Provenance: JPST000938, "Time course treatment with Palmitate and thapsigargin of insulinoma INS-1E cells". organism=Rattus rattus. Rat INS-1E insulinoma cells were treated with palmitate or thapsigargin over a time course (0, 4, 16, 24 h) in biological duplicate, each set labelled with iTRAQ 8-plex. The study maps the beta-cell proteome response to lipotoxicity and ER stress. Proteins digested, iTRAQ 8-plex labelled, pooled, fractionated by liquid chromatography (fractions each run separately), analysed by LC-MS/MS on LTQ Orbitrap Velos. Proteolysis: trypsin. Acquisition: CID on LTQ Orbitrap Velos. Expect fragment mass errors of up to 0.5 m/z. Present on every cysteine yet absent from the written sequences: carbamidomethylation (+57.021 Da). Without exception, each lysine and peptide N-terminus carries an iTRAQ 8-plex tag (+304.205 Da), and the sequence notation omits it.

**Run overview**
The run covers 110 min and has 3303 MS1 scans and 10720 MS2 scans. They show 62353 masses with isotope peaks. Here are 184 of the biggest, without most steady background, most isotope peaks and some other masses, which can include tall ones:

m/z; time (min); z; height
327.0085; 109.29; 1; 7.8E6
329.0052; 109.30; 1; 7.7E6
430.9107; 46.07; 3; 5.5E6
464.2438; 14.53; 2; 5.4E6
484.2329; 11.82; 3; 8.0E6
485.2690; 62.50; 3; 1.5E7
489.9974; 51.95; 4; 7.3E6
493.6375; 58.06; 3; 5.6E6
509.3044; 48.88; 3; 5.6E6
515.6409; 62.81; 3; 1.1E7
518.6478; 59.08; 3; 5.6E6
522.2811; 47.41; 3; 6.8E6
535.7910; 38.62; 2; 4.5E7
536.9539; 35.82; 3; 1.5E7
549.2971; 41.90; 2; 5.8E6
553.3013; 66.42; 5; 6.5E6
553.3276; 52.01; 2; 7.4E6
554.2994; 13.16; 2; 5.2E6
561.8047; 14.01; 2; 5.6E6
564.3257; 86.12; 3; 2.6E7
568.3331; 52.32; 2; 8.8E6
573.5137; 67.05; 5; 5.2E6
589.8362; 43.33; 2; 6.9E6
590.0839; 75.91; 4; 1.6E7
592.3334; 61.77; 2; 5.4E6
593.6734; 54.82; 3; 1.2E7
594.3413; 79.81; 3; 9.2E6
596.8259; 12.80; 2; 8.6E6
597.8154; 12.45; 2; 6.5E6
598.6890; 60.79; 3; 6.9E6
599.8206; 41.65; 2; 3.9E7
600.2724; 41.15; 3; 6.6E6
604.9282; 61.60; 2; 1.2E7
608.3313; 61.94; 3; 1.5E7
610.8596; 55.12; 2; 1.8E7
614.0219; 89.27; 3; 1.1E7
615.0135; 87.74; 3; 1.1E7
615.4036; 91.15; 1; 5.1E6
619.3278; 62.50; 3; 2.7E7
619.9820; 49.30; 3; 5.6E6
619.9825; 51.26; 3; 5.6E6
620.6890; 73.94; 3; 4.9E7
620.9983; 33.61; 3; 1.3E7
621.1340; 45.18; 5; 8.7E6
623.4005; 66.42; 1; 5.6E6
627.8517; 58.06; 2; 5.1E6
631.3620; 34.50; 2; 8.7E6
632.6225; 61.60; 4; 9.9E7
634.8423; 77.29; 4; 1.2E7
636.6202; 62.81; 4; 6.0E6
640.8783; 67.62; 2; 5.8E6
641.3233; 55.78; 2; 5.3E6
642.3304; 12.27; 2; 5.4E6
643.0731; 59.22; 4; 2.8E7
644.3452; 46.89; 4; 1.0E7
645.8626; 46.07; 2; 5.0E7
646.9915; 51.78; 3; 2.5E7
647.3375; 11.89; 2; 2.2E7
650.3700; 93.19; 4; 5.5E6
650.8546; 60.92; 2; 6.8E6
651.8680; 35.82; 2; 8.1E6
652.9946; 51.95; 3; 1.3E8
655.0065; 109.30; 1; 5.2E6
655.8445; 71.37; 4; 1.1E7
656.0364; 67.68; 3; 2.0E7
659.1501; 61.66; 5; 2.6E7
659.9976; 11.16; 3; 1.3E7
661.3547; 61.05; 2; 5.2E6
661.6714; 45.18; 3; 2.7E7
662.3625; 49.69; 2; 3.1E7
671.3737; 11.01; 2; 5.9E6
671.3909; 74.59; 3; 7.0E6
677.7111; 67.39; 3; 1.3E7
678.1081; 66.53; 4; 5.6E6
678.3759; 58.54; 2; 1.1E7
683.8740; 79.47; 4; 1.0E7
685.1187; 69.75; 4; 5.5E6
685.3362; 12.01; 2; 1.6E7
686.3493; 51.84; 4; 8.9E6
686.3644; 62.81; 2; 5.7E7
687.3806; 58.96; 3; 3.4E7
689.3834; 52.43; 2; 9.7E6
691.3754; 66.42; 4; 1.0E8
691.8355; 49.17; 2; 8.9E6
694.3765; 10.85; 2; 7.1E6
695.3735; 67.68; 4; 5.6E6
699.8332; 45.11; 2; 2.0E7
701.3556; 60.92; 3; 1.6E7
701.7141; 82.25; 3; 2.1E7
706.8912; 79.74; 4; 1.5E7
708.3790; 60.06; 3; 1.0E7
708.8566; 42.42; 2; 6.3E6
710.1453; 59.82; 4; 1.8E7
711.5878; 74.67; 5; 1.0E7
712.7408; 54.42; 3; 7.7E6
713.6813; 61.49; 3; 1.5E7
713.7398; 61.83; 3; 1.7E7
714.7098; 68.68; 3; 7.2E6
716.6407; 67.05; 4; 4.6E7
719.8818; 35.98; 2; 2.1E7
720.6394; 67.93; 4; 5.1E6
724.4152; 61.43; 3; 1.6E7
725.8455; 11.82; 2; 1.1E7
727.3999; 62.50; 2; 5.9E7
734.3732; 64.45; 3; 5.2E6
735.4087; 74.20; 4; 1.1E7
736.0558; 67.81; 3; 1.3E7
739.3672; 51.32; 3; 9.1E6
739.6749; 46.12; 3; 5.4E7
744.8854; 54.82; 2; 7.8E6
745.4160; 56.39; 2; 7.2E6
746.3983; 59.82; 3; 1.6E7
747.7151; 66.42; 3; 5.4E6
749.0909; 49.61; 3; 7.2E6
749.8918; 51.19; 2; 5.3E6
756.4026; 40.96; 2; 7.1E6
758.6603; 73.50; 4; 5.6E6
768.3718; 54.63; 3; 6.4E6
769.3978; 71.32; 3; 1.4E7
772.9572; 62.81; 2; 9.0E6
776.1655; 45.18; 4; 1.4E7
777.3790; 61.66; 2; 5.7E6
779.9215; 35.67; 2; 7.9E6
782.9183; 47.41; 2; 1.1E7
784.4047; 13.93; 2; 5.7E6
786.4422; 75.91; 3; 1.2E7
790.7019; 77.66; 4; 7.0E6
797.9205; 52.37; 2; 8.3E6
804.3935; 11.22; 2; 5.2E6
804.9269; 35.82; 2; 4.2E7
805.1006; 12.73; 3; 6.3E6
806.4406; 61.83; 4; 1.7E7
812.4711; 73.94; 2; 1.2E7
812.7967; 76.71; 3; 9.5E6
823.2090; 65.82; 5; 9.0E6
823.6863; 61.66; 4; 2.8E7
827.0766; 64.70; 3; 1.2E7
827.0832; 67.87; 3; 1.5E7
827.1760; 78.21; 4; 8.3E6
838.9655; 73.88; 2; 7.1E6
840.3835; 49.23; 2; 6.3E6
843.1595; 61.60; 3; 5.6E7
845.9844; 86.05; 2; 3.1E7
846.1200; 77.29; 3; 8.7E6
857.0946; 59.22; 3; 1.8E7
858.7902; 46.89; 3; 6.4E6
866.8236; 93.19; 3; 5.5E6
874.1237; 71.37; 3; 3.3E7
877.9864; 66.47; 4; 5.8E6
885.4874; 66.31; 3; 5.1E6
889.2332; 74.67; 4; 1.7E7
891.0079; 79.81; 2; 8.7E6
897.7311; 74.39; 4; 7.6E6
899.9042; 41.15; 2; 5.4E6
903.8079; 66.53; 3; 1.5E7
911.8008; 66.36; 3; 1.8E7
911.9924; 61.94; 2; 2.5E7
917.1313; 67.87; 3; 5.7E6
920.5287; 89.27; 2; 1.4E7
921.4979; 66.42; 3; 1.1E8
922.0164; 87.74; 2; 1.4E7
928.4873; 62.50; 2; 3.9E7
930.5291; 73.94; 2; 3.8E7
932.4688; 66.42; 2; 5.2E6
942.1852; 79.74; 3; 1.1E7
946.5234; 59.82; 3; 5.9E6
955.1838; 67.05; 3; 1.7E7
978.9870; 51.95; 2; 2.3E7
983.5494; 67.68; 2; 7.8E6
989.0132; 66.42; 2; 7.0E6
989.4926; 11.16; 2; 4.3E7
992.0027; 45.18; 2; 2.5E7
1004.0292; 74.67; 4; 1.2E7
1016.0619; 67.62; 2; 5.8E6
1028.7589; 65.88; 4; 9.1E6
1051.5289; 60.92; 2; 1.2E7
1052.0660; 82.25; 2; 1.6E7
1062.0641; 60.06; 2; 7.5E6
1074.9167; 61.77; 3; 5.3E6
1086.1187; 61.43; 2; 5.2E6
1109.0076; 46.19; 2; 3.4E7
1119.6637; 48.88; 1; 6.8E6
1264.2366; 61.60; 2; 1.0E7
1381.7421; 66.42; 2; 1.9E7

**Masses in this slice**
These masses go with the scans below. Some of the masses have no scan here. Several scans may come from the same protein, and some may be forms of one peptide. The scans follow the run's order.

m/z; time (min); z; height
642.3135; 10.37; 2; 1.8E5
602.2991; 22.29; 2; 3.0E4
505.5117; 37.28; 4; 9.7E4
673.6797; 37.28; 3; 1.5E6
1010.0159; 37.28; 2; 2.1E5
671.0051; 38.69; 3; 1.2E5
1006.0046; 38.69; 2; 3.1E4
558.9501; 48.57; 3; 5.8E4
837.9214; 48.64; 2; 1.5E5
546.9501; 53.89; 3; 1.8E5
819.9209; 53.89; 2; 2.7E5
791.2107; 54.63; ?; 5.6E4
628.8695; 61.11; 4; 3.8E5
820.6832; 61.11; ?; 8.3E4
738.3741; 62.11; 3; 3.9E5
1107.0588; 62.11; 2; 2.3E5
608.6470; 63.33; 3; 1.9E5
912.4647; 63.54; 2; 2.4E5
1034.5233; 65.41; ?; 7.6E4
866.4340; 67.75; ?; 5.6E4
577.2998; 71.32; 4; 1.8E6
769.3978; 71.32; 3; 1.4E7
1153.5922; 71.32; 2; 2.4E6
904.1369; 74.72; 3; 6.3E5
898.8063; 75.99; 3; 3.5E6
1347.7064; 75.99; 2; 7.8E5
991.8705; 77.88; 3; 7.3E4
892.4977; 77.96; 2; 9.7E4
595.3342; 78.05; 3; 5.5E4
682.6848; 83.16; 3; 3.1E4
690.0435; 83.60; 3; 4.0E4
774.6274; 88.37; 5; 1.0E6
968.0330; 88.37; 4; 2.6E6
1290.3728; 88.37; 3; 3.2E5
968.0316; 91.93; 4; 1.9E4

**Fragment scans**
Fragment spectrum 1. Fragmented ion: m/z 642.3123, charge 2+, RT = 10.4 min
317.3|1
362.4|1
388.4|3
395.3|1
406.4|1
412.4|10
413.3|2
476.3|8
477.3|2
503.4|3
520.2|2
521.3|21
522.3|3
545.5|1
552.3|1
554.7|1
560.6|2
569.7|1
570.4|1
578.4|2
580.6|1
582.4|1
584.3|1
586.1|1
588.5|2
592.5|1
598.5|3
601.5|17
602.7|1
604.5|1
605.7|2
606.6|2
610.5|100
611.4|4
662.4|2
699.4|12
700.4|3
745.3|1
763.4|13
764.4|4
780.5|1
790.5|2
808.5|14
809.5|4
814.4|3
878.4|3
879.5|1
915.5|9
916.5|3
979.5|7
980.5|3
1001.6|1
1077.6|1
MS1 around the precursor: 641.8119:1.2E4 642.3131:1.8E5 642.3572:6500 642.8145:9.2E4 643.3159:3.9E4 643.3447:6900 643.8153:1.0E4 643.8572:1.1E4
ID: TDTGEPM(ox)GR
Confidence: firm
Also possible: none
Interpreted peaks: y4+ at 476.3 | y4+ M+1 at 477.3 | b2-H2O+ at 503.4 | b2+ at 521.3 | b2+ M+1 at 522.3 | y7+ at 763.4 | y7+ M+1 at 764.4 | b5+ at 808.5 | b5+ M+1 at 809.5 | y8+ at 878.4 | y8+ M+1 at 879.5

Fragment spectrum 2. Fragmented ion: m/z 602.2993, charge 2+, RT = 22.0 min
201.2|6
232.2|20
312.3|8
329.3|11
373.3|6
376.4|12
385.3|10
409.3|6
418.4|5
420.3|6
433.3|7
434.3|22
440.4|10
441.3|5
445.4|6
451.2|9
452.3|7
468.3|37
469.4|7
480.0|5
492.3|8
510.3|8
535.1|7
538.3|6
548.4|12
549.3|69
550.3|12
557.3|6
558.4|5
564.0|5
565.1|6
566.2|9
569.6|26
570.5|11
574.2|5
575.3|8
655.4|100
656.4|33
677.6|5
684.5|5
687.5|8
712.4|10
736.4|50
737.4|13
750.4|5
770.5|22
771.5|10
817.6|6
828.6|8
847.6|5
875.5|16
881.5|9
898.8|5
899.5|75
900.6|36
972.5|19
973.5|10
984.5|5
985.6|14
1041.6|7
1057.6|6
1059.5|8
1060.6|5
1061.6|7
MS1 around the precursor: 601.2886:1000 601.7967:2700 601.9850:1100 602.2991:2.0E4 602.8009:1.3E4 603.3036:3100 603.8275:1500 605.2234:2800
ID: EDYYPGR
Confidence: firm
Also possible: none
Interpreted peaks: y2+ at 232.2 | y3-NH3+ at 312.3 | y3+ at 329.3 | b1+ at 434.3 | y4+ at 492.3 | b2+ at 549.3 | b2+ M+1 at 550.3 | y5+ at 655.4 | y5+ M+1 at 656.4 | a3+ at 684.5 | b3+ at 712.4 | y6+ at 770.5 | y6+ M+1 at 771.5 | a4+ at 847.6 | b4+ at 875.5 | b5+ at 972.5 | b5+ M+1 at 973.5

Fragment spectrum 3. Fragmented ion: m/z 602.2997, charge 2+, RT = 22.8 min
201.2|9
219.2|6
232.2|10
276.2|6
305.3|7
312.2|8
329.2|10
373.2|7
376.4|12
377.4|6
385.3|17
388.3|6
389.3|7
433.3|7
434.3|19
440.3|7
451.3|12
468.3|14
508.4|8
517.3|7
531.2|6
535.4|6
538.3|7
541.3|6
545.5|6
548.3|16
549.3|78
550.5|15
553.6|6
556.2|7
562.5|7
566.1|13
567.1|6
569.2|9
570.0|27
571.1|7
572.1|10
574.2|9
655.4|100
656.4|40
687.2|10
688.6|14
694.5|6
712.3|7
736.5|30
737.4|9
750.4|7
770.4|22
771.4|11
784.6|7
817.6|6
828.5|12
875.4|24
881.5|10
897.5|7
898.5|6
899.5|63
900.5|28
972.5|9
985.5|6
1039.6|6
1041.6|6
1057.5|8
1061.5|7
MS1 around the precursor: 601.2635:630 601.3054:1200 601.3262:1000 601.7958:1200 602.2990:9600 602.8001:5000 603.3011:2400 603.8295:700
Same precursor as scan 2. Recurring here: that scan's b2+, b3+, b4+, b5+, y2+, y3+, y5+ and y6+.
ID: EDYYPGR
Confidence: good
Also possible: none
Interpreted peaks: y2+ at 232.2 | y3-NH3+ at 312.2 | y3+ at 329.2 | b1+ at 434.3 | b2-H2O+ at 531.2 | b2+ at 549.3 | b2+ M+1 at 550.5 | y5+ at 655.4 | y5+ M+1 at 656.4 | b3-H2O+ at 694.5 | b3+ at 712.3 | y6+ at 770.4 | y6+ M+1 at 771.4 | b4+ at 875.4 | b5+ at 972.5

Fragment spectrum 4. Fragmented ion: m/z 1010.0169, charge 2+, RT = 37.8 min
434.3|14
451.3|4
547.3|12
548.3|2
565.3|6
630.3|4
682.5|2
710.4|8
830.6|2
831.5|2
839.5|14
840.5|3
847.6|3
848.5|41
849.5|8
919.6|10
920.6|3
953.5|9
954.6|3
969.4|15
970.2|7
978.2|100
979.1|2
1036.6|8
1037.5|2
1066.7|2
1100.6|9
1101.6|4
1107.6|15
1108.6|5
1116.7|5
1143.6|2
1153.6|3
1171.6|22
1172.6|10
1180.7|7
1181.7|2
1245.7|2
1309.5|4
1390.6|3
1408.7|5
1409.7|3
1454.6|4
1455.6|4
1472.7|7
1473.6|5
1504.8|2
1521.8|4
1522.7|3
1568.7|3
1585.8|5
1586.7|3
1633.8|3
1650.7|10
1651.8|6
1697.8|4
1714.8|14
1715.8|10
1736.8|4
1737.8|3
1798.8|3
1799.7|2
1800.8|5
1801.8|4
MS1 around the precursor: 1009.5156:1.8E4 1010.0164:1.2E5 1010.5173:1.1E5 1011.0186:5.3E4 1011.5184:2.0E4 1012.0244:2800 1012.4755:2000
ID: EIYENM(ox)APGENK
Confidence: firm
Also possible: none
Interpreted peaks: b1+ at 434.3 | y1+ at 451.3 | b2+ at 547.3 | y2+ at 565.3 | a3+ at 682.5 | b3+ at 710.4 | y5-H2O+ at 830.6 | b4+ at 839.5 | b4+ M+1 at 840.5 | y5+ at 848.5 | y5+ M+1 at 849.5 | y6+ at 919.6 | y6+ M+1 at 920.6 | b5+ at 953.5 | b5+ M+1 at 954.6 | y7+ at 1066.7 | b6+ at 1100.6 | b6+ M+1 at 1101.6 | a7+ at 1143.6 | b7-H2O+ at 1153.6 | b7+ at 1171.6 | b7+ M+1 at 1172.6 | y8+ at 1180.7 | y8+ M+1 at 1181.7 | y10+ at 1472.7 | y10+ M+1 at 1473.6 | y11+ at 1585.8 | y11+ M+1 at 1586.7

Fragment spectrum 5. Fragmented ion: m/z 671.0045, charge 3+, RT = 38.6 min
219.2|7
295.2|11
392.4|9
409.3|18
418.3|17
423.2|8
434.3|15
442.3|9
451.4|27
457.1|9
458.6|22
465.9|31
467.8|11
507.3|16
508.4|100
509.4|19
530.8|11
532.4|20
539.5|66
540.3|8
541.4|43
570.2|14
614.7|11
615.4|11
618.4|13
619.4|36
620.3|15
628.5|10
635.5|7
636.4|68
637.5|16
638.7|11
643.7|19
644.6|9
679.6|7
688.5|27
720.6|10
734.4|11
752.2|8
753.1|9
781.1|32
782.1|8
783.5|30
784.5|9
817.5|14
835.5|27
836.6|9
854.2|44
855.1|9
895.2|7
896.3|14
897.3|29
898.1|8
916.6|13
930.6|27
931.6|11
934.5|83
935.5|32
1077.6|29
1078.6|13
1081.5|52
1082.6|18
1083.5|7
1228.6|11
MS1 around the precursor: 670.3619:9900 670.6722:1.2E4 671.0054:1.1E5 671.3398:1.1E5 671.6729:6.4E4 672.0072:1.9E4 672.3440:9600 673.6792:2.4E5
ID: EADNTVM(ox)FM(ox)QGK
Confidence: firm
Also possible: none
Interpreted peaks: y4++ at 392.4 | b1+ at 434.3 | y1+ at 451.4 | y5++ at 465.9 | b6++ at 467.8 | y2+ at 508.4 | y2+ M+1 at 509.4 | b7-H2O++ at 532.4 | y6++ at 539.5 | b7++ at 541.4 | b8++ at 614.7 | y3-H2O+ at 618.4 | y3-NH3+ at 619.4 | y3+ at 636.4 | y3+ M+1 at 637.5 | b9-H2O++ at 679.6 | b9++ at 688.5 | b4+ at 734.4 | b11++ at 781.1 | y4+ at 783.5 | y4+ M+1 at 784.5 | b5-H2O+ at 817.5 | b5+ at 835.5 | b5+ M+1 at 836.6 | b6-H2O+ at 916.6 | y5+ at 930.6 | y5+ M+1 at 931.6 | b6+ at 934.5 | b6+ M+1 at 935.5 | y6+ at 1077.6 | y6+ M+1 at 1078.6 | b7+ at 1081.5 | b7+ M+1 at 1082.6 | b8+ at 1228.6

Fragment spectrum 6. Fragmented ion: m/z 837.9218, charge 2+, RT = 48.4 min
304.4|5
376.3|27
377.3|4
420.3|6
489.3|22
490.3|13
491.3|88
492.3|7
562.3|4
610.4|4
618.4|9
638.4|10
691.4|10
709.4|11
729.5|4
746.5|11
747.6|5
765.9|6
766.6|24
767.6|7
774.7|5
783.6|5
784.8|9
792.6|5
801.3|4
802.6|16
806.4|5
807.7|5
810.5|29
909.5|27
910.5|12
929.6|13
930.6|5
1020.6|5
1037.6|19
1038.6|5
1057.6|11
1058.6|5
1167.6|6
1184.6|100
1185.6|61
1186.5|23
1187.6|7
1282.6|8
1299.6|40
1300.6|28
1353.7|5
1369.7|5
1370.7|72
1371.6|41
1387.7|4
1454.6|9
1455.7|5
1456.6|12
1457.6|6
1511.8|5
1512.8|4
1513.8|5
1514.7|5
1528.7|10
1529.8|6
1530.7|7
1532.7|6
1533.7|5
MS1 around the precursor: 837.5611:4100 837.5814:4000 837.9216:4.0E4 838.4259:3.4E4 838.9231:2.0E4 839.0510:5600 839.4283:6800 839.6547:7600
ID: ADFQYQESNLR
Confidence: firm
Also possible: none
Interpreted peaks: b1+ at 376.3 | b1+ M+1 at 377.3 | y4+ at 489.3 | b2+ at 491.3 | b2+ M+1 at 492.3 | a3+ at 610.4 | y5+ at 618.4 | b3+ at 638.4 | y6-NH3+ at 729.5 | y6+ at 746.5 | y6+ M+1 at 747.6 | b4+ at 766.6 | b4+ M+1 at 767.6 | y7+ at 909.5 | y7+ M+1 at 910.5 | b5+ at 929.6 | b5+ M+1 at 930.6 | y8-NH3+ at 1020.6 | y8+ at 1037.6 | y8+ M+1 at 1038.6 | b6+ at 1057.6 | b6+ M+1 at 1058.6 | y9-NH3+ at 1167.6 | y9+ at 1184.6 | y9+ M+1 at 1185.6 | y10-NH3+ at 1282.6 | y10+ at 1299.6 | y10+ M+1 at 1300.6 | b9-H2O+ at 1369.7 | b9-NH3+ at 1370.7 | b9-NH3+ M+1 at 1371.6 | b9+ at 1387.7

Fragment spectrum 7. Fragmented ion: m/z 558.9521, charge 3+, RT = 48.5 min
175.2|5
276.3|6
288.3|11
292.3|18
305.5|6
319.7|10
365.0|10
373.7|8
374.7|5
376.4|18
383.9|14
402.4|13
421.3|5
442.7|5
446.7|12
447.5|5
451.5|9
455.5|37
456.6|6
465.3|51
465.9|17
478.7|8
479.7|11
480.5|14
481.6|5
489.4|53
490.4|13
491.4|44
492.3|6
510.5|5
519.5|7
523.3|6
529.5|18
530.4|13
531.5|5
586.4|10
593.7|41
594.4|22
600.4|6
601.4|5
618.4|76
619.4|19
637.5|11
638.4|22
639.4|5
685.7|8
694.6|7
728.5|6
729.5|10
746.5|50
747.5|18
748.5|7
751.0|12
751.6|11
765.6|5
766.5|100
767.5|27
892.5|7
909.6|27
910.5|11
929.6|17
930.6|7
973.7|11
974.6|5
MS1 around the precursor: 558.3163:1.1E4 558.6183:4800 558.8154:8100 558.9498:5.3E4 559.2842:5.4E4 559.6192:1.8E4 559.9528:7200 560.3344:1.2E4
Same neutral mass as scan 6, in a different charge state and at about the same time. Shared peaks include that scan's b2+, b3+, b4+, b5+, y4+, y5+, y6+ and y7+.
ID: ADFQYQESNLR
Confidence: firm
Also possible: none
Interpreted peaks: y1+ at 175.2 | y2+ at 288.3 | y6++ at 373.7 | b1+ at 376.4 | b4++ at 383.9 | y3+ at 402.4 | y7++ at 455.5 | b5++ at 465.3 | y4+ at 489.4 | y4+ M+1 at 490.4 | b2+ at 491.4 | b2+ M+1 at 492.3 | y8-H2O++ at 510.5 | y8++ at 519.5 | b6++ at 529.5 | b7++ at 593.7 | y5-H2O+ at 600.4 | y5+ at 618.4 | y5+ M+1 at 619.4 | b8++ at 637.5 | b3+ at 638.4 | b3+ M+1 at 639.4 | b9++ at 694.6 | y6-H2O+ at 728.5 | y6-NH3+ at 729.5 | y6+ at 746.5 | y6+ M+1 at 747.5 | b10++ at 751.0 | b4+ at 766.5 | b4+ M+1 at 767.5 | y7-NH3+ at 892.5 | y7+ at 909.6 | y7+ M+1 at 910.5 | b5+ at 929.6 | b5+ M+1 at 930.6

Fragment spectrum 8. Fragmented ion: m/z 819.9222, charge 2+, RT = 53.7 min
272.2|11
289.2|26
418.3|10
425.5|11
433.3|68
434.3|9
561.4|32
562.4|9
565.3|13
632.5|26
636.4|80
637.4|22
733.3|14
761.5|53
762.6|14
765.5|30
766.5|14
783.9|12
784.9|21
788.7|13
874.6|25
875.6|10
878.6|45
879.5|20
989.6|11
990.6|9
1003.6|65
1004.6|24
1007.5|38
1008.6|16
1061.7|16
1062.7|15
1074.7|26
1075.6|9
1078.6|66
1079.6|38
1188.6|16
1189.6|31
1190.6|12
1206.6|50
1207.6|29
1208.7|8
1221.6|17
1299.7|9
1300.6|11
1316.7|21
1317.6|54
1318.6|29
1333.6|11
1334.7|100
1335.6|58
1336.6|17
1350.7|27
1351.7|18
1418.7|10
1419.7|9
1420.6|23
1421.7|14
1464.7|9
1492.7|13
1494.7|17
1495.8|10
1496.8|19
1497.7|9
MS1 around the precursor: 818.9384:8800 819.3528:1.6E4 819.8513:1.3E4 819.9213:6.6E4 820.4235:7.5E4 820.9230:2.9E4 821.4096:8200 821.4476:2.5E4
ID: QQAELEAFENR
Confidence: firm
Also possible: none
Interpreted peaks: y2-NH3+ at 272.2 | y2+ at 289.2 | y3+ at 418.3 | b1+ at 433.3 | b1+ M+1 at 434.3 | b2+ at 561.4 | b2+ M+1 at 562.4 | y4+ at 565.3 | b3+ at 632.5 | y5+ at 636.4 | y5+ M+1 at 637.4 | b4+ at 761.5 | b4+ M+1 at 762.6 | y6+ at 765.5 | y6+ M+1 at 766.5 | b5+ at 874.6 | b5+ M+1 at 875.6 | y7+ at 878.6 | y7+ M+1 at 879.5 | y8-H2O+ at 989.6 | y8-H2O+ M+1 at 990.6 | b6+ at 1003.6 | b6+ M+1 at 1004.6 | y8+ at 1007.5 | y8+ M+1 at 1008.6 | b7+ at 1074.7 | b7+ M+1 at 1075.6 | y9+ at 1078.6 | y9+ M+1 at 1079.6 | y10-H2O+ at 1188.6 | y10+ at 1206.6 | y10+ M+1 at 1207.6 | b8+ at 1221.6 | b9+ at 1350.7 | b9+ M+1 at 1351.7 | b10+ at 1464.7

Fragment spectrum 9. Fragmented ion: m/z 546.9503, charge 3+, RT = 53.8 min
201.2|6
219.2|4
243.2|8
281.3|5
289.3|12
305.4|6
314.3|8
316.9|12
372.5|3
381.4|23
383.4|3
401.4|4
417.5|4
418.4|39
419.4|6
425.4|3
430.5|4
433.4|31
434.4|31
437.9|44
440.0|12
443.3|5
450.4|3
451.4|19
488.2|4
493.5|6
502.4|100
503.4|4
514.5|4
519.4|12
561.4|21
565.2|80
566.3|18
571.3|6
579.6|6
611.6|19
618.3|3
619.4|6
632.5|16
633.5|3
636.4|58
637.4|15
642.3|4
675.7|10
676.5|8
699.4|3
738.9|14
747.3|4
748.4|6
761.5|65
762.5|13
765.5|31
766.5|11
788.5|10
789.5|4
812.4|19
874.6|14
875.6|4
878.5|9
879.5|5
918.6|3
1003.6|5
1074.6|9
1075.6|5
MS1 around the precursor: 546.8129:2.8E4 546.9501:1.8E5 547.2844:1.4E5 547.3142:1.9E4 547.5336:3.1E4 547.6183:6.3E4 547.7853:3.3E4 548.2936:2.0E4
Same neutral mass as scan 8, at another charge and at about the same time. Recurring here: that scan's b6+, b7+, y2+, y3+, y4+, y5+, y6+ and y7+.
ID: QQAELEAFENR
Confidence: firm
Also possible: none
Interpreted peaks: y2+ at 289.3 | b3++ at 316.9 | b4++ at 381.4 | y6++ at 383.4 | y3+ at 418.4 | y3+ M+1 at 419.4 | b1+ at 433.4 | b5++ at 437.9 | y7++ at 440.0 | b6-H2O++ at 493.5 | b6++ at 502.4 | b2+ at 561.4 | y4+ at 565.2 | y4+ M+1 at 566.3 | b8++ at 611.6 | y5-H2O+ at 618.3 | y5-NH3+ at 619.4 | b3+ at 632.5 | b3+ M+1 at 633.5 | y5+ at 636.4 | y5+ M+1 at 637.4 | y6-NH3+ at 748.4 | b4+ at 761.5 | b4+ M+1 at 762.5 | y6+ at 765.5 | y6+ M+1 at 766.5 | b5+ at 874.6 | b5+ M+1 at 875.6 | y7+ at 878.5 | y7+ M+1 at 879.5 | b6+ at 1003.6 | b7+ at 1074.6 | b7+ M+1 at 1075.6

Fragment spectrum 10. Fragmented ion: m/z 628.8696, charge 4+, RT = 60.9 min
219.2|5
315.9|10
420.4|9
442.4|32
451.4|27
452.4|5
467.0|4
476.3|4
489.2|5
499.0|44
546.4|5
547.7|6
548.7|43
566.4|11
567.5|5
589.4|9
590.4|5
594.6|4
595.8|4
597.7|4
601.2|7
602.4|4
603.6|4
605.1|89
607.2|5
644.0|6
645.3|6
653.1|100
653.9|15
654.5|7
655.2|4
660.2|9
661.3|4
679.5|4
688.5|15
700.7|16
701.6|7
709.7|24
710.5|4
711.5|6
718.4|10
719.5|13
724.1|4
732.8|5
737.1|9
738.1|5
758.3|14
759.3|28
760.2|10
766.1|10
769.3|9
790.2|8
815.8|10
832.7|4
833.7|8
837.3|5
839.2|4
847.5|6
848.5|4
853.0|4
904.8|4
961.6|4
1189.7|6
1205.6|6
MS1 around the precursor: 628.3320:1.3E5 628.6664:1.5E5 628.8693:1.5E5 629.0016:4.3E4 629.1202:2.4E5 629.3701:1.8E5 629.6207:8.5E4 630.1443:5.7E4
ID: AGREVYLGGLQDEVIRK via the M+1 peak
Confidence: fair
Also possible: GIQDVYVLSEQQGLLLK via the M+1 peak (speculative)
Interpreted peaks, taking the likeliest candidate: y1+ at 451.4 | y1+ M+1 at 452.4 | b3+ at 589.4 | y8++ at 653.1 | b4+ at 718.4 | b9-H2O+ at 1189.7

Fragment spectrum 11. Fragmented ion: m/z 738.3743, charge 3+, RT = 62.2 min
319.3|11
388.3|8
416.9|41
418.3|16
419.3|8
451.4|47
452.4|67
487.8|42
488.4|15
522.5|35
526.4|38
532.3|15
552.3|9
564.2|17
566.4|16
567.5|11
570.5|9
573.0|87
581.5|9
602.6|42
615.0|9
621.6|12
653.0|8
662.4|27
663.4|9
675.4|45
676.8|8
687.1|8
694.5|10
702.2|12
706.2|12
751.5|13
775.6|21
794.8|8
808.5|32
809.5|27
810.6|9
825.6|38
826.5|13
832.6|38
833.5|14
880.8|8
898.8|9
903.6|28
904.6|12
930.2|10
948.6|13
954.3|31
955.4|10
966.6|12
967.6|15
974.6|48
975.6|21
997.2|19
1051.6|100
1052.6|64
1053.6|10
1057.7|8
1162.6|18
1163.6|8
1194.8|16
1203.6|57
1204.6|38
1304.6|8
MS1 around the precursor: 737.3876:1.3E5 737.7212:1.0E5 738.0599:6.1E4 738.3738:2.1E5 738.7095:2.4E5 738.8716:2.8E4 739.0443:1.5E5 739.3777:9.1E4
ID: GDNALGAASTPEPFYVGSR
Confidence: firm
Also possible: none
Interpreted peaks: y3+ at 319.3 | y4+ at 418.3 | b9-H2O++ at 522.5 | y9++ at 526.4 | b10-H2O++ at 573.0 | y5+ at 581.5 | b11-H2O++ at 621.6 | b4+ at 662.4 | b4+ M+1 at 663.4 | b5+ at 775.6 | y7+ at 825.6 | y7+ M+1 at 826.5 | b6+ at 832.6 | b6+ M+1 at 833.5 | b15++ at 898.8 | b7+ at 903.6 | b7+ M+1 at 904.6 | y8+ at 954.3 | y8+ M+1 at 955.4 | b17-H2O++ at 967.6 | b8+ at 974.6 | b8+ M+1 at 975.6 | y9+ at 1051.6 | y9+ M+1 at 1052.6 | b10+ at 1162.6 | b10+ M+1 at 1163.6

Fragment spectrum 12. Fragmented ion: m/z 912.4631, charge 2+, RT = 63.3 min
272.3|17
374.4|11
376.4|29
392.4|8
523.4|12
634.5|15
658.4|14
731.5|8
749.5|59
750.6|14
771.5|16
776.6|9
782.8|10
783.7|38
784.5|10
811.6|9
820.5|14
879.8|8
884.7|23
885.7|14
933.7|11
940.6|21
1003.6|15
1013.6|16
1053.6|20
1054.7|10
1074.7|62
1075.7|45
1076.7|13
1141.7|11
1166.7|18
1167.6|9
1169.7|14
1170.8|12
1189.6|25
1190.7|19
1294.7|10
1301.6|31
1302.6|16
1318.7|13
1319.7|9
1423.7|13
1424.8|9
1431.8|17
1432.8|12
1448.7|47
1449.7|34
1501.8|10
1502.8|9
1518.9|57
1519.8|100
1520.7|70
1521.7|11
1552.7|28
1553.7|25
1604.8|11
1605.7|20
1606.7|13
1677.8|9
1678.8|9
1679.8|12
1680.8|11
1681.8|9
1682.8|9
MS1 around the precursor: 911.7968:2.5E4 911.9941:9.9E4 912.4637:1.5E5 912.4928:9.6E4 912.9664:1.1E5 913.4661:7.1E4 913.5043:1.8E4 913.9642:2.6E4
ID: AFCQELLQEEPR
Confidence: firm
Also possible: none
Interpreted peaks: y2+ at 272.3 | b1+ at 376.4 | b2+ at 523.4 | y5+ at 658.4 | y6+ at 771.5 | b4+ at 811.6 | y7+ at 884.7 | y7+ M+1 at 885.7 | b5+ at 940.6 | y8+ at 1013.6 | b6+ at 1053.6 | b6+ M+1 at 1054.7 | y9+ at 1141.7 | b7+ at 1166.7 | b7+ M+1 at 1167.6 | b8+ at 1294.7 | y10+ at 1301.6 | y10+ M+1 at 1302.6 | b9+ at 1423.7 | b9+ M+1 at 1424.8 | y11-NH3+ at 1431.8 | y11-NH3+ M+1 at 1432.8 | y11+ at 1448.7 | y11+ M+1 at 1449.7 | b10+ at 1552.7 | b10+ M+1 at 1553.7

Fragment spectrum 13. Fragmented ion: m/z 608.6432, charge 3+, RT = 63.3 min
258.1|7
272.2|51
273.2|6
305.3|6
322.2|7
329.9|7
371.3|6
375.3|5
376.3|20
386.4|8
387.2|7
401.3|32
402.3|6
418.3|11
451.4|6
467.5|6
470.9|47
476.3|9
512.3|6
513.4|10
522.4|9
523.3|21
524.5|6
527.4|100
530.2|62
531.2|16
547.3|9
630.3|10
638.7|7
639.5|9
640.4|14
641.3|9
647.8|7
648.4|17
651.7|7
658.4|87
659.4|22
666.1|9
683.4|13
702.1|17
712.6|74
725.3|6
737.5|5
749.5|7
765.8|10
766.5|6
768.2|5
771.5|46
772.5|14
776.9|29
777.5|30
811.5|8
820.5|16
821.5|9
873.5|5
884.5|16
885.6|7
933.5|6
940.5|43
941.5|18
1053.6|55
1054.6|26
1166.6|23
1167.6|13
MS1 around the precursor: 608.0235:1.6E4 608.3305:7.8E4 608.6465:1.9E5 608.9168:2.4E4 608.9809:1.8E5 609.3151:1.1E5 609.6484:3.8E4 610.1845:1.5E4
Same neutral mass as scan 12, at another charge and at about the same time. Shared peaks include that scan's b4+, b5+, b6+, b7+, y2+, y5+, y6+ and y7+.
ID: AFCQELLQEEPR
Confidence: firm
Also possible: none
Interpreted peaks: y2+ at 272.2 | y5++ at 329.9 | b1+ at 376.3 | y6++ at 386.4 | y3+ at 401.3 | y3+ M+1 at 402.3 | b5++ at 470.9 | y4-H2O+ at 512.3 | y4-NH3+ at 513.4 | b2+ at 523.3 | b2+ M+1 at 524.5 | b6++ at 527.4 | y4+ at 530.2 | y4+ M+1 at 531.2 | y5-H2O+ at 640.4 | y5+ at 658.4 | y5+ M+1 at 659.4 | b3+ at 683.4 | b9++ at 712.6 | y6+ at 771.5 | y6+ M+1 at 772.5 | b10++ at 776.9 | b4+ at 811.5 | y7+ at 884.5 | y7+ M+1 at 885.6 | b5+ at 940.5 | b5+ M+1 at 941.5 | b6+ at 1053.6 | b6+ M+1 at 1054.6 | b7+ at 1166.6 | b7+ M+1 at 1167.6

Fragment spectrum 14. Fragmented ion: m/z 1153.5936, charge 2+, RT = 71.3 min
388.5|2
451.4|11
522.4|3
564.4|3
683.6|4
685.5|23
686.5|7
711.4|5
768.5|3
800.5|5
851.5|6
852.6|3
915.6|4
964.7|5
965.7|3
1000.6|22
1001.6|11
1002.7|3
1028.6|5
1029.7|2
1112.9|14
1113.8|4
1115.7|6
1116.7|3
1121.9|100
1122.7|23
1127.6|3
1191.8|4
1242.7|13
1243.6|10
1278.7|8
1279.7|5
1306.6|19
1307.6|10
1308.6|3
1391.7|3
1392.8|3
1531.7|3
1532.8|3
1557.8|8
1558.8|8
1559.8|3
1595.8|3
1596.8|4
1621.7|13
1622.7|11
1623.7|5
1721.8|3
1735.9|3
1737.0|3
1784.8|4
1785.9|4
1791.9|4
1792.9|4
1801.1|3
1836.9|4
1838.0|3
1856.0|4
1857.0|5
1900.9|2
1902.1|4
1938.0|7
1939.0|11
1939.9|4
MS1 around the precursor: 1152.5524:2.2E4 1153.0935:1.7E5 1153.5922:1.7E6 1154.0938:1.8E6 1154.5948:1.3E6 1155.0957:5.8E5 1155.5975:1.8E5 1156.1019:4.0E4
ID: TTGFGM(ox)IYDSLDYAK
Confidence: firm
Also possible: none
Interpreted peaks: y1+ at 451.4 | y2+ at 522.4 | b3+ at 564.4 | a4+ at 683.6 | y3+ at 685.5 | y3+ M+1 at 686.5 | b4+ at 711.4 | b5+ at 768.5 | y4+ at 800.5 | b6+ at 915.6 | y6+ at 1000.6 | y6+ M+1 at 1001.6 | b7+ at 1028.6 | b7+ M+1 at 1029.7 | y7+ at 1115.7 | y7+ M+1 at 1116.7 | b8+ at 1191.8 | b9+ at 1306.6 | b9+ M+1 at 1307.6 | y9+ at 1391.7 | y11+ at 1595.8 | b12+ at 1621.7 | b12+ M+1 at 1622.7 | b13+ at 1784.8 | b13+ M+1 at 1785.9 | b14+ at 1856.0 | y14+ at 1900.9

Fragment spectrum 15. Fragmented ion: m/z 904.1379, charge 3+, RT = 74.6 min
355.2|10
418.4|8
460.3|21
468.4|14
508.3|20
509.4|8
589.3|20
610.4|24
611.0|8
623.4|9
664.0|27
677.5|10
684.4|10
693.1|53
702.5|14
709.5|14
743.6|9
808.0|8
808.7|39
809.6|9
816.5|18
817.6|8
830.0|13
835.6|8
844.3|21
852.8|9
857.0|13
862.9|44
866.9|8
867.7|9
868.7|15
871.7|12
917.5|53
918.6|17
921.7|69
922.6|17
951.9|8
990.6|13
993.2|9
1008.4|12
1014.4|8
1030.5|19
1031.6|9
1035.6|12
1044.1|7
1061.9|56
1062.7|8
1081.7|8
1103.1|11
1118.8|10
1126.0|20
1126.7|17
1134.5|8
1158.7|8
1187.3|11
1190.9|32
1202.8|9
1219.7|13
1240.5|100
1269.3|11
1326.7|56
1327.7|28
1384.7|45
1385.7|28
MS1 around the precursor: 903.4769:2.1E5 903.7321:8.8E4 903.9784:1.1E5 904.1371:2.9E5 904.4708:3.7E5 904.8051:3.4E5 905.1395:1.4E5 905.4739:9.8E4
ID: unknown

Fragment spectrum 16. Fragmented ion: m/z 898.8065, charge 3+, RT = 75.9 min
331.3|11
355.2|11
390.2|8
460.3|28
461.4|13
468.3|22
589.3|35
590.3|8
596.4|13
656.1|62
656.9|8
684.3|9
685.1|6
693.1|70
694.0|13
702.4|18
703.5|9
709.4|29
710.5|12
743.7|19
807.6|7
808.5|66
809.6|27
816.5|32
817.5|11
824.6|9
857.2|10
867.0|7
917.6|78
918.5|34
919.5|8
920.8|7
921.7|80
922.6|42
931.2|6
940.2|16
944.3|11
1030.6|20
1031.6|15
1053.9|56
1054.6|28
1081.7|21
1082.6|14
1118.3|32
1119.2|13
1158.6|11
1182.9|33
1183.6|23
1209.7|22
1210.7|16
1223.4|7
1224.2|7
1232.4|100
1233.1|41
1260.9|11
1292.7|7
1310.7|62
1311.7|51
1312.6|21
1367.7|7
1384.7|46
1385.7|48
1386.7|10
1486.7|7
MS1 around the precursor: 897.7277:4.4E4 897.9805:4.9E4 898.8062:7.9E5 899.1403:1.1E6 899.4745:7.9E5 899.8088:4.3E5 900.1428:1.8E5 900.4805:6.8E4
ID: YGALVICQTPEQITNLEEVGR
Confidence: firm
Also possible: none
Interpreted peaks: y3+ at 331.3 | b4++ at 355.2 | y4+ at 460.3 | b1+ at 468.3 | y5+ at 589.3 | y5+ M+1 at 590.3 | b3+ at 596.4 | b9++ at 656.1 | y12++ at 693.1 | y6+ at 702.4 | y6+ M+1 at 703.5 | b4+ at 709.4 | b4+ M+1 at 710.5 | y13++ at 743.7 | y14++ at 807.6 | b5+ at 808.5 | b5+ M+1 at 809.6 | y7+ at 816.5 | y7+ M+1 at 817.5 | y8+ at 917.6 | y8+ M+1 at 918.5 | b6+ at 921.7 | b6+ M+1 at 922.6 | b14-H2O++ at 931.2 | b14++ at 940.2 | y16++ at 944.3 | y9+ at 1030.6 | y9+ M+1 at 1031.6 | b16++ at 1053.9 | b7+ at 1081.7 | b7+ M+1 at 1082.6 | b17++ at 1118.3 | y10+ at 1158.6 | b18++ at 1182.9 | b8+ at 1209.7 | b8+ M+1 at 1210.7 | b19-H2O++ at 1223.4 | b19++ at 1232.4 | b20++ at 1260.9 | b9-H2O+ at 1292.7 | b9+ at 1310.7 | b9+ M+1 at 1311.7 | y12-NH3+ at 1367.7 | y12+ at 1384.7 | y12+ M+1 at 1385.7

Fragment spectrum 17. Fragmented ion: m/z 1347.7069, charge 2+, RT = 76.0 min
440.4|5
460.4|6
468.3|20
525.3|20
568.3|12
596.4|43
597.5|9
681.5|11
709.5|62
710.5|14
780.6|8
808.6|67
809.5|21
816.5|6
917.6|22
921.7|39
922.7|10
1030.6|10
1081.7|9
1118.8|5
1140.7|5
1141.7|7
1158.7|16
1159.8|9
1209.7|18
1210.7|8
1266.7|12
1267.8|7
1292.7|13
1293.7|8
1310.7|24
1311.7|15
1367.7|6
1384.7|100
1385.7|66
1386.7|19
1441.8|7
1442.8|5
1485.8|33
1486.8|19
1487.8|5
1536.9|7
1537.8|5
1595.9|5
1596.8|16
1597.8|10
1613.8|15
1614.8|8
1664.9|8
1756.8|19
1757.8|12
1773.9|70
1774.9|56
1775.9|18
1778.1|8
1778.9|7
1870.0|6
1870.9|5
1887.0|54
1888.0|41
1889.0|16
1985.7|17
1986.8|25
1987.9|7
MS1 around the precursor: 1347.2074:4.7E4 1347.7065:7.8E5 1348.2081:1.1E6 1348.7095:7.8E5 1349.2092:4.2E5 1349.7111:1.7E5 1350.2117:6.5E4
Same neutral mass as scan 16, in a different charge state and at about the same time. The peaks in common include that scan's b8+, b9+, y4+, y7+, y8+, y9+, y10+ and y12+.
ID: YGALVICQTPEQITNLEEVGR
Confidence: firm
Also possible: none
Interpreted peaks: a1+ at 440.4 | y4+ at 460.4 | b1+ at 468.3 | b2+ at 525.3 | a3+ at 568.3 | b3+ at 596.4 | b3+ M+1 at 597.5 | a4+ at 681.5 | b4+ at 709.5 | b4+ M+1 at 710.5 | a5+ at 780.6 | b5+ at 808.6 | b5+ M+1 at 809.5 | y7+ at 816.5 | y8+ at 917.6 | b6+ at 921.7 | b6+ M+1 at 922.7 | y9+ at 1030.6 | b7+ at 1081.7 | y10-H2O+ at 1140.7 | y10-NH3+ at 1141.7 | y10+ at 1158.7 | y10+ M+1 at 1159.8 | b8+ at 1209.7 | b8+ M+1 at 1210.7 | b9-H2O+ at 1292.7 | b9+ at 1310.7 | b9+ M+1 at 1311.7 | y12-NH3+ at 1367.7 | y12+ at 1384.7 | y12+ M+1 at 1385.7 | y13+ at 1485.8 | y13+ M+1 at 1486.8 | b11+ at 1536.9 | b11+ M+1 at 1537.8 | y14-H2O+ at 1595.9 | y14-NH3+ at 1596.8 | y14-NH3+ M+1 at 1597.8 | y14+ at 1613.8 | y14+ M+1 at 1614.8 | b12+ at 1664.9 | y15-NH3+ at 1756.8 | y15-NH3+ M+1 at 1757.8 | y15+ at 1773.9 | y15+ M+1 at 1774.9 | b13+ at 1778.1 | b13+ M+1 at 1778.9 | y16-NH3+ at 1870.0 | y16-NH3+ M+1 at 1870.9 | y16+ at 1887.0 | y16+ M+1 at 1888.0

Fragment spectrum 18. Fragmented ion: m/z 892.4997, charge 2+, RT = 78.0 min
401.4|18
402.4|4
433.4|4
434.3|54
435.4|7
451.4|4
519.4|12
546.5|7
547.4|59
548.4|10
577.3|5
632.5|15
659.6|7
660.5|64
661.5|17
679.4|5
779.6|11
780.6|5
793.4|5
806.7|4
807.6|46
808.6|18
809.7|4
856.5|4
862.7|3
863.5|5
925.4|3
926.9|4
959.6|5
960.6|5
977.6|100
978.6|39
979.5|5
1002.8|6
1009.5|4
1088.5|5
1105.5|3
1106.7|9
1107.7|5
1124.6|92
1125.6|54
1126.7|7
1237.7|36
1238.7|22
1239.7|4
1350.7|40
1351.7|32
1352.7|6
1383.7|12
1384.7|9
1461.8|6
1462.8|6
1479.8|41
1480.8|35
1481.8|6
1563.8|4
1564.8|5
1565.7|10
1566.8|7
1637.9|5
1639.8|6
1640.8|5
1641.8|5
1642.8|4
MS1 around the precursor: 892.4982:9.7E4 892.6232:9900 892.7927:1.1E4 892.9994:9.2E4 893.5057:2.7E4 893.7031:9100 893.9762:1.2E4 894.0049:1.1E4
ID: ELIFPSNYDLLR
Confidence: firm
Also possible: none
Interpreted peaks: y3+ at 401.4 | y3+ M+1 at 402.4 | b1+ at 434.3 | b1+ M+1 at 435.4 | a2+ at 519.4 | b2+ at 547.4 | b2+ M+1 at 548.4 | a3+ at 632.5 | b3+ at 660.5 | b3+ M+1 at 661.5 | y5+ at 679.4 | a4+ at 779.6 | y6+ at 793.4 | b4+ at 807.6 | b4+ M+1 at 808.6 | y7-NH3+ at 863.5 | y8-H2O+ at 959.6 | y8+ at 977.6 | y8+ M+1 at 978.6 | y9-H2O+ at 1106.7 | y9+ at 1124.6 | y9+ M+1 at 1125.6 | y10+ at 1237.7 | y10+ M+1 at 1238.7 | y11+ at 1350.7 | y11+ M+1 at 1351.7 | b9+ at 1383.7 | b9+ M+1 at 1384.7 | b10-NH3+ at 1479.8 | b10-NH3+ M+1 at 1480.8

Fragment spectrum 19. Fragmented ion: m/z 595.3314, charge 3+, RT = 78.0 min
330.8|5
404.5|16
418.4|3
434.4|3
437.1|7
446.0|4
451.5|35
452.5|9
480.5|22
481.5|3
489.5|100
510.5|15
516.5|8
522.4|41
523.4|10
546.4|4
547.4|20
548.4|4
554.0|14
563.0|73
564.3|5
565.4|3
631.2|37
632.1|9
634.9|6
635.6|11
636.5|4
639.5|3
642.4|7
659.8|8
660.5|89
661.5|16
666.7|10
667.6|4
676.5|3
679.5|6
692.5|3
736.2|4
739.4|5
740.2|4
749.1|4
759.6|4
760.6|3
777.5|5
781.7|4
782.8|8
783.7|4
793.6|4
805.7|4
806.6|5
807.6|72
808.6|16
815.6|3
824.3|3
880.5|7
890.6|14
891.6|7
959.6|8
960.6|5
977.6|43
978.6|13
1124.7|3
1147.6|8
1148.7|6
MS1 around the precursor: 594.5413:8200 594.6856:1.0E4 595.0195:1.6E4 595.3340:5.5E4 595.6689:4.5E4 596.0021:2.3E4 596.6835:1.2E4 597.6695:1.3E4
Same neutral mass as scan 18, in a different charge state and at about the same time. Shared peaks include that scan's b1+, b2+, b3+, b4+, y5+, y6+, y8+ and y9+.
ID: ELIFPSNYDLLR
Confidence: firm
Also possible: none
Interpreted peaks: b4++ at 404.5 | b1+ at 434.4 | y8-H2O++ at 480.5 | y8++ at 489.5 | y4+ at 516.5 | b2+ at 547.4 | b2+ M+1 at 548.4 | y9++ at 563.0 | b8++ at 634.9 | b3+ at 660.5 | b3+ M+1 at 661.5 | y5+ at 679.5 | b9++ at 692.5 | b10++ at 749.1 | y6+ at 793.6 | b4+ at 807.6 | b4+ M+1 at 808.6 | y7+ at 880.5 | y8+ at 977.6 | y8+ M+1 at 978.6 | y9+ at 1124.7

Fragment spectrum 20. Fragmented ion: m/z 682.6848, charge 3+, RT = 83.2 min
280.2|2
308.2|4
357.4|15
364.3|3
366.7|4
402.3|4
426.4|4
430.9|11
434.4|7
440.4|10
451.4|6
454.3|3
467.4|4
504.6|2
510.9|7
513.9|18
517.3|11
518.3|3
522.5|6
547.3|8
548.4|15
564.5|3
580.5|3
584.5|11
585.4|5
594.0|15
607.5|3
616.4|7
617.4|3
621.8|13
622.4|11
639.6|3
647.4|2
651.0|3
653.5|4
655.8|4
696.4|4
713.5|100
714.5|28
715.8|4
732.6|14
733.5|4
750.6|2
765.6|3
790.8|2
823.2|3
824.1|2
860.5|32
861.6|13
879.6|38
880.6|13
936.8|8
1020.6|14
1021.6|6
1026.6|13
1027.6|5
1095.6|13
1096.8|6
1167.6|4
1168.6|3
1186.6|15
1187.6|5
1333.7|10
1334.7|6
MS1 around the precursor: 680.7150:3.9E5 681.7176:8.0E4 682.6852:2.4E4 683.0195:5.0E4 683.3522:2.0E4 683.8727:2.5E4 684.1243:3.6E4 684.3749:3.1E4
ID: EIQGFFCFPVDNLR
Confidence: firm
Also possible: none
Interpreted peaks: y6++ at 357.4 | y3+ at 402.3 | y7++ at 430.9 | b1+ at 434.4 | b5++ at 440.4 | y8++ at 510.9 | b6++ at 513.9 | y4+ at 517.3 | y4+ M+1 at 518.3 | b2+ at 547.3 | y9++ at 584.5 | b7++ at 594.0 | y5+ at 616.4 | y5+ M+1 at 617.4 | a3+ at 647.4 | y6-NH3+ at 696.4 | y6+ at 713.5 | b4+ at 732.6 | b4+ M+1 at 733.5 | y12++ at 750.6 | b10++ at 765.6 | b11++ at 823.2 | y7+ at 860.5 | b5+ at 879.6 | b5+ M+1 at 880.6 | b13++ at 936.8 | y8+ at 1020.6 | y8+ M+1 at 1021.6 | b6+ at 1026.6 | b6+ M+1 at 1027.6 | y9+ at 1167.6 | b7+ at 1186.6 | b7+ M+1 at 1187.6 | b8+ at 1333.7 | b8+ M+1 at 1334.7

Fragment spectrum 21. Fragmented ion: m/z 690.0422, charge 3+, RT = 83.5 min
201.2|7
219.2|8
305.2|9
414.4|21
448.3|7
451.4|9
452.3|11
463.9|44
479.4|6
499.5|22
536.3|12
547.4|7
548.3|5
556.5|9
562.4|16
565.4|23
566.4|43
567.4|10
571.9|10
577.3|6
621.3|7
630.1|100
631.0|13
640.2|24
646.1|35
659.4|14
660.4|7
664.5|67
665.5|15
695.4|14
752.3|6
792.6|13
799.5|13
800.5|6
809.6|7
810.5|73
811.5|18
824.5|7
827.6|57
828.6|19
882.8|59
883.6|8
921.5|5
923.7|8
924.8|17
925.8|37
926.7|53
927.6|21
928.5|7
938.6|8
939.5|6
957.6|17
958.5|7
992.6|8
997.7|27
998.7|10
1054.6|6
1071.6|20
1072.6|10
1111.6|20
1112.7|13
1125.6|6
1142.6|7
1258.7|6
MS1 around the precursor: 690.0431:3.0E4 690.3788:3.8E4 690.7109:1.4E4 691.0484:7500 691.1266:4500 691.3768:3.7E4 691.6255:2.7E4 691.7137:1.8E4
ID: FLVYVANFDEKD
Confidence: firm
Also possible: none
Interpreted peaks: b4++ at 414.4 | b1+ at 452.3 | b5++ at 463.9 | y5++ at 479.4 | b6++ at 499.5 | y6++ at 536.3 | b7++ at 556.5 | b2+ at 565.4 | y2+ at 566.4 | y2+ M+1 at 567.4 | y7++ at 571.9 | b8++ at 630.1 | b3+ at 664.5 | b3+ M+1 at 665.5 | y3+ at 695.4 | y4-H2O+ at 792.6 | b4-H2O+ at 809.6 | y4+ at 810.5 | y4+ M+1 at 811.5 | b4+ at 827.6 | b4+ M+1 at 828.6 | b5+ at 926.7 | b5+ M+1 at 927.6 | y5+ at 957.6 | y5+ M+1 at 958.5 | b6+ at 997.7 | b6+ M+1 at 998.7 | y6-NH3+ at 1054.6 | y6+ at 1071.6 | y6+ M+1 at 1072.6 | b7+ at 1111.6 | b7+ M+1 at 1112.7 | y7-NH3+ at 1125.6 | y7+ at 1142.6 | b8+ at 1258.7

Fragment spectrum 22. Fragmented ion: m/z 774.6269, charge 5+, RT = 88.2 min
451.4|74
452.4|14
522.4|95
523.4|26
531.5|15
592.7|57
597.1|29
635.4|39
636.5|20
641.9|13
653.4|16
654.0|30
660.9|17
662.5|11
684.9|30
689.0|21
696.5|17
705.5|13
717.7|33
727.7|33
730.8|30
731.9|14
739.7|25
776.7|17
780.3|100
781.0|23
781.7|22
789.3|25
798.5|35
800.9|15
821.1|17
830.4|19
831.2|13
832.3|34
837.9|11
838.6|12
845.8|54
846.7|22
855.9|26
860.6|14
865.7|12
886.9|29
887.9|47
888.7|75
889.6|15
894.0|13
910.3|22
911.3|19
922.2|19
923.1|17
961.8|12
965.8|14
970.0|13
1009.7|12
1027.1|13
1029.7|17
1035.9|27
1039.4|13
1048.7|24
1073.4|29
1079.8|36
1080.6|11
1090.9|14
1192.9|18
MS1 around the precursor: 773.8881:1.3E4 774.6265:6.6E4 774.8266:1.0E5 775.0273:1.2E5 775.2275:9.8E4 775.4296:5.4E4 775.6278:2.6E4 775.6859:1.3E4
ID: LSTVASTDILATVLEEM(ox)PPFPERESSILAK
Confidence: good
Also possible: none
Interpreted peaks: y1+ at 451.4 | y1+ M+1 at 452.4 | y2+ at 522.4 | y2+ M+1 at 523.4 | y3+ at 635.4 | y3+ M+1 at 636.5 | b4+ at 705.5 | y10++ at 717.7 | y16+++ at 727.7 | b5+ at 776.7 | y18+++ at 798.5 | b15++ at 910.3 | b8+ at 1079.8 | b8+ M+1 at 1080.6 | y16++ at 1090.9 | b9+ at 1192.9

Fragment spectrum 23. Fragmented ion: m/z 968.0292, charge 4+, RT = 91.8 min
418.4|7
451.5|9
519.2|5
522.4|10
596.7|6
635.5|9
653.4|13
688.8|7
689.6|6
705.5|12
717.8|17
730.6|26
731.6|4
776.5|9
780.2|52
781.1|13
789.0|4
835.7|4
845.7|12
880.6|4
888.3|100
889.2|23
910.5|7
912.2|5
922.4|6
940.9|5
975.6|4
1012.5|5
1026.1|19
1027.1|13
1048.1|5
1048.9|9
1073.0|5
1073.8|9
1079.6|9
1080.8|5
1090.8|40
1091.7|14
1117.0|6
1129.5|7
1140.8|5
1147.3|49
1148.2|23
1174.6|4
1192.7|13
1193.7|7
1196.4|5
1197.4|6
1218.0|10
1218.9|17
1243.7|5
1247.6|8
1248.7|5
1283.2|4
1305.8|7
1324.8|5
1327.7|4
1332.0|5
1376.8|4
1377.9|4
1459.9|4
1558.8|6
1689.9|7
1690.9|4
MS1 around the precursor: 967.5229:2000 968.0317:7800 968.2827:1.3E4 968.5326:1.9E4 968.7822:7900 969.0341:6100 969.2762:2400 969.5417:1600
The same neutral mass as scan 22, at another charge, but 4 min later. Shared peaks include scan 22's b5+, b8+, b9+, y1+, y2+, y3+, y10++ and y16++.
ID: LSTVASTDILATVLEEM(ox)PPFPERESSILAK
Confidence: firm
Also possible: none
Interpreted peaks: b1+ at 418.4 | y1+ at 451.5 | y2+ at 522.4 | y3+ at 635.5 | b10++ at 653.4 | b4+ at 705.5 | y10++ at 717.8 | y4-H2O+ at 730.6 | b5+ at 776.5 | b13-H2O++ at 780.2 | y5+ at 835.7 | b14++ at 845.7 | y13++ at 888.3 | y15++ at 1026.1 | b17++ at 1048.1 | b8+ at 1079.6 | b8+ M+1 at 1080.8 | y16++ at 1090.8 | y17++ at 1147.3 | b9+ at 1192.7 | b9+ M+1 at 1193.7 | b20++ at 1218.9 | b10+ at 1305.8 | b11+ at 1376.8 | b11+ M+1 at 1377.9 | b12-H2O+ at 1459.9

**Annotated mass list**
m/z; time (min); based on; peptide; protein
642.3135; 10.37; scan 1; TDTGEPM(ox)GR; Hsp90aa1
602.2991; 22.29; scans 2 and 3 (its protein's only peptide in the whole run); EDYYPGR; Prickle2 (rests on one peptide)
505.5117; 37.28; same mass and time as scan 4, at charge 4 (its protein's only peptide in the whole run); EIYENM(ox)APGENK; Psmd2 (rests on one peptide)
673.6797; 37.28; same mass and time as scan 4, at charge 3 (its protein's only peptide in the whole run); EIYENM(ox)APGENK; Psmd2 (rests on one peptide)
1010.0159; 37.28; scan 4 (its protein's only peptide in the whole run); EIYENM(ox)APGENK; Psmd2 (rests on one peptide)
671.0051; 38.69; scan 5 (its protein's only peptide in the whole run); EADNTVM(ox)FM(ox)QGK; Chuk (rests on one peptide)
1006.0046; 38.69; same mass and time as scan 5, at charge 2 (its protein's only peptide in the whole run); EADNTVM(ox)FM(ox)QGK; Chuk (rests on one peptide)
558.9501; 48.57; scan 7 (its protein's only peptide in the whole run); ADFQYQESNLR; Fam76b (rests on one peptide)
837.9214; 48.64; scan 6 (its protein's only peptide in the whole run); ADFQYQESNLR; Fam76b (rests on one peptide)
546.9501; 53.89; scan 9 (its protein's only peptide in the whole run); QQAELEAFENR; Nfxl1 (rests on one peptide)
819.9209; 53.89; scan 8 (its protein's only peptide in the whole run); QQAELEAFENR; Nfxl1 (rests on one peptide)
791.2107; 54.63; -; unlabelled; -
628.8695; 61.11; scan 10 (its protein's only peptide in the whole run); AGREVYLGGLQDEVIRK via the M+1 peak (uncertain); Thoc7, if the peptide is right (rests on one peptide)
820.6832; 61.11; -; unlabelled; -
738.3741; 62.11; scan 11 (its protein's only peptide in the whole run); GDNALGAASTPEPFYVGSR; Mex3d (rests on one peptide)
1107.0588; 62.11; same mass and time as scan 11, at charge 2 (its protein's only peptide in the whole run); GDNALGAASTPEPFYVGSR; Mex3d (rests on one peptide)
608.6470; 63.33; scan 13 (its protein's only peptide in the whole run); AFCQELLQEEPR; Rdh14 (rests on one peptide)
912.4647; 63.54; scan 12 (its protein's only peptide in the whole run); AFCQELLQEEPR; Rdh14 (rests on one peptide)
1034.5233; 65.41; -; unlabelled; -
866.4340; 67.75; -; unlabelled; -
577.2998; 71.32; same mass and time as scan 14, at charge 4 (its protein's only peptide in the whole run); TTGFGM(ox)IYDSLDYAK; Rps24 (rests on one peptide)
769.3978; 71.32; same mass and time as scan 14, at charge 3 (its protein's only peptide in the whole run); TTGFGM(ox)IYDSLDYAK; Rps24 (rests on one peptide)
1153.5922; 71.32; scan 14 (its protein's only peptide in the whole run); TTGFGM(ox)IYDSLDYAK; Rps24 (rests on one peptide)
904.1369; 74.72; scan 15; unlabelled; -
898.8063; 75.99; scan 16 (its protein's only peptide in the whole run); YGALVICQTPEQITNLEEVGR; Tsfm (rests on one peptide)
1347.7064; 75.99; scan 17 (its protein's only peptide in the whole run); YGALVICQTPEQITNLEEVGR; Tsfm (rests on one peptide)
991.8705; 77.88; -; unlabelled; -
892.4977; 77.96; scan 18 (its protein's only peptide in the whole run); ELIFPSNYDLLR; Med12l (rests on one peptide)
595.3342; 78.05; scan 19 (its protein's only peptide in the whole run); ELIFPSNYDLLR; Med12l (rests on one peptide)
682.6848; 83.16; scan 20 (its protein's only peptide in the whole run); EIQGFFCFPVDNLR; Prpsap1 (rests on one peptide)
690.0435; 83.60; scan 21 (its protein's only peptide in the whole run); FLVYVANFDEKD; Gdi2 (rests on one peptide)
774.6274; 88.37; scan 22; LSTVASTDILATVLEEM(ox)PPFPERESSILAK; Ap2a2
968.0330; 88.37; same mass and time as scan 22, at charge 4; LSTVASTDILATVLEEM(ox)PPFPERESSILAK; Ap2a2
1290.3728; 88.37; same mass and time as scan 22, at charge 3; LSTVASTDILATVLEEM(ox)PPFPERESSILAK; Ap2a2
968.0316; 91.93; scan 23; LSTVASTDILATVLEEM(ox)PPFPERESSILAK; Ap2a2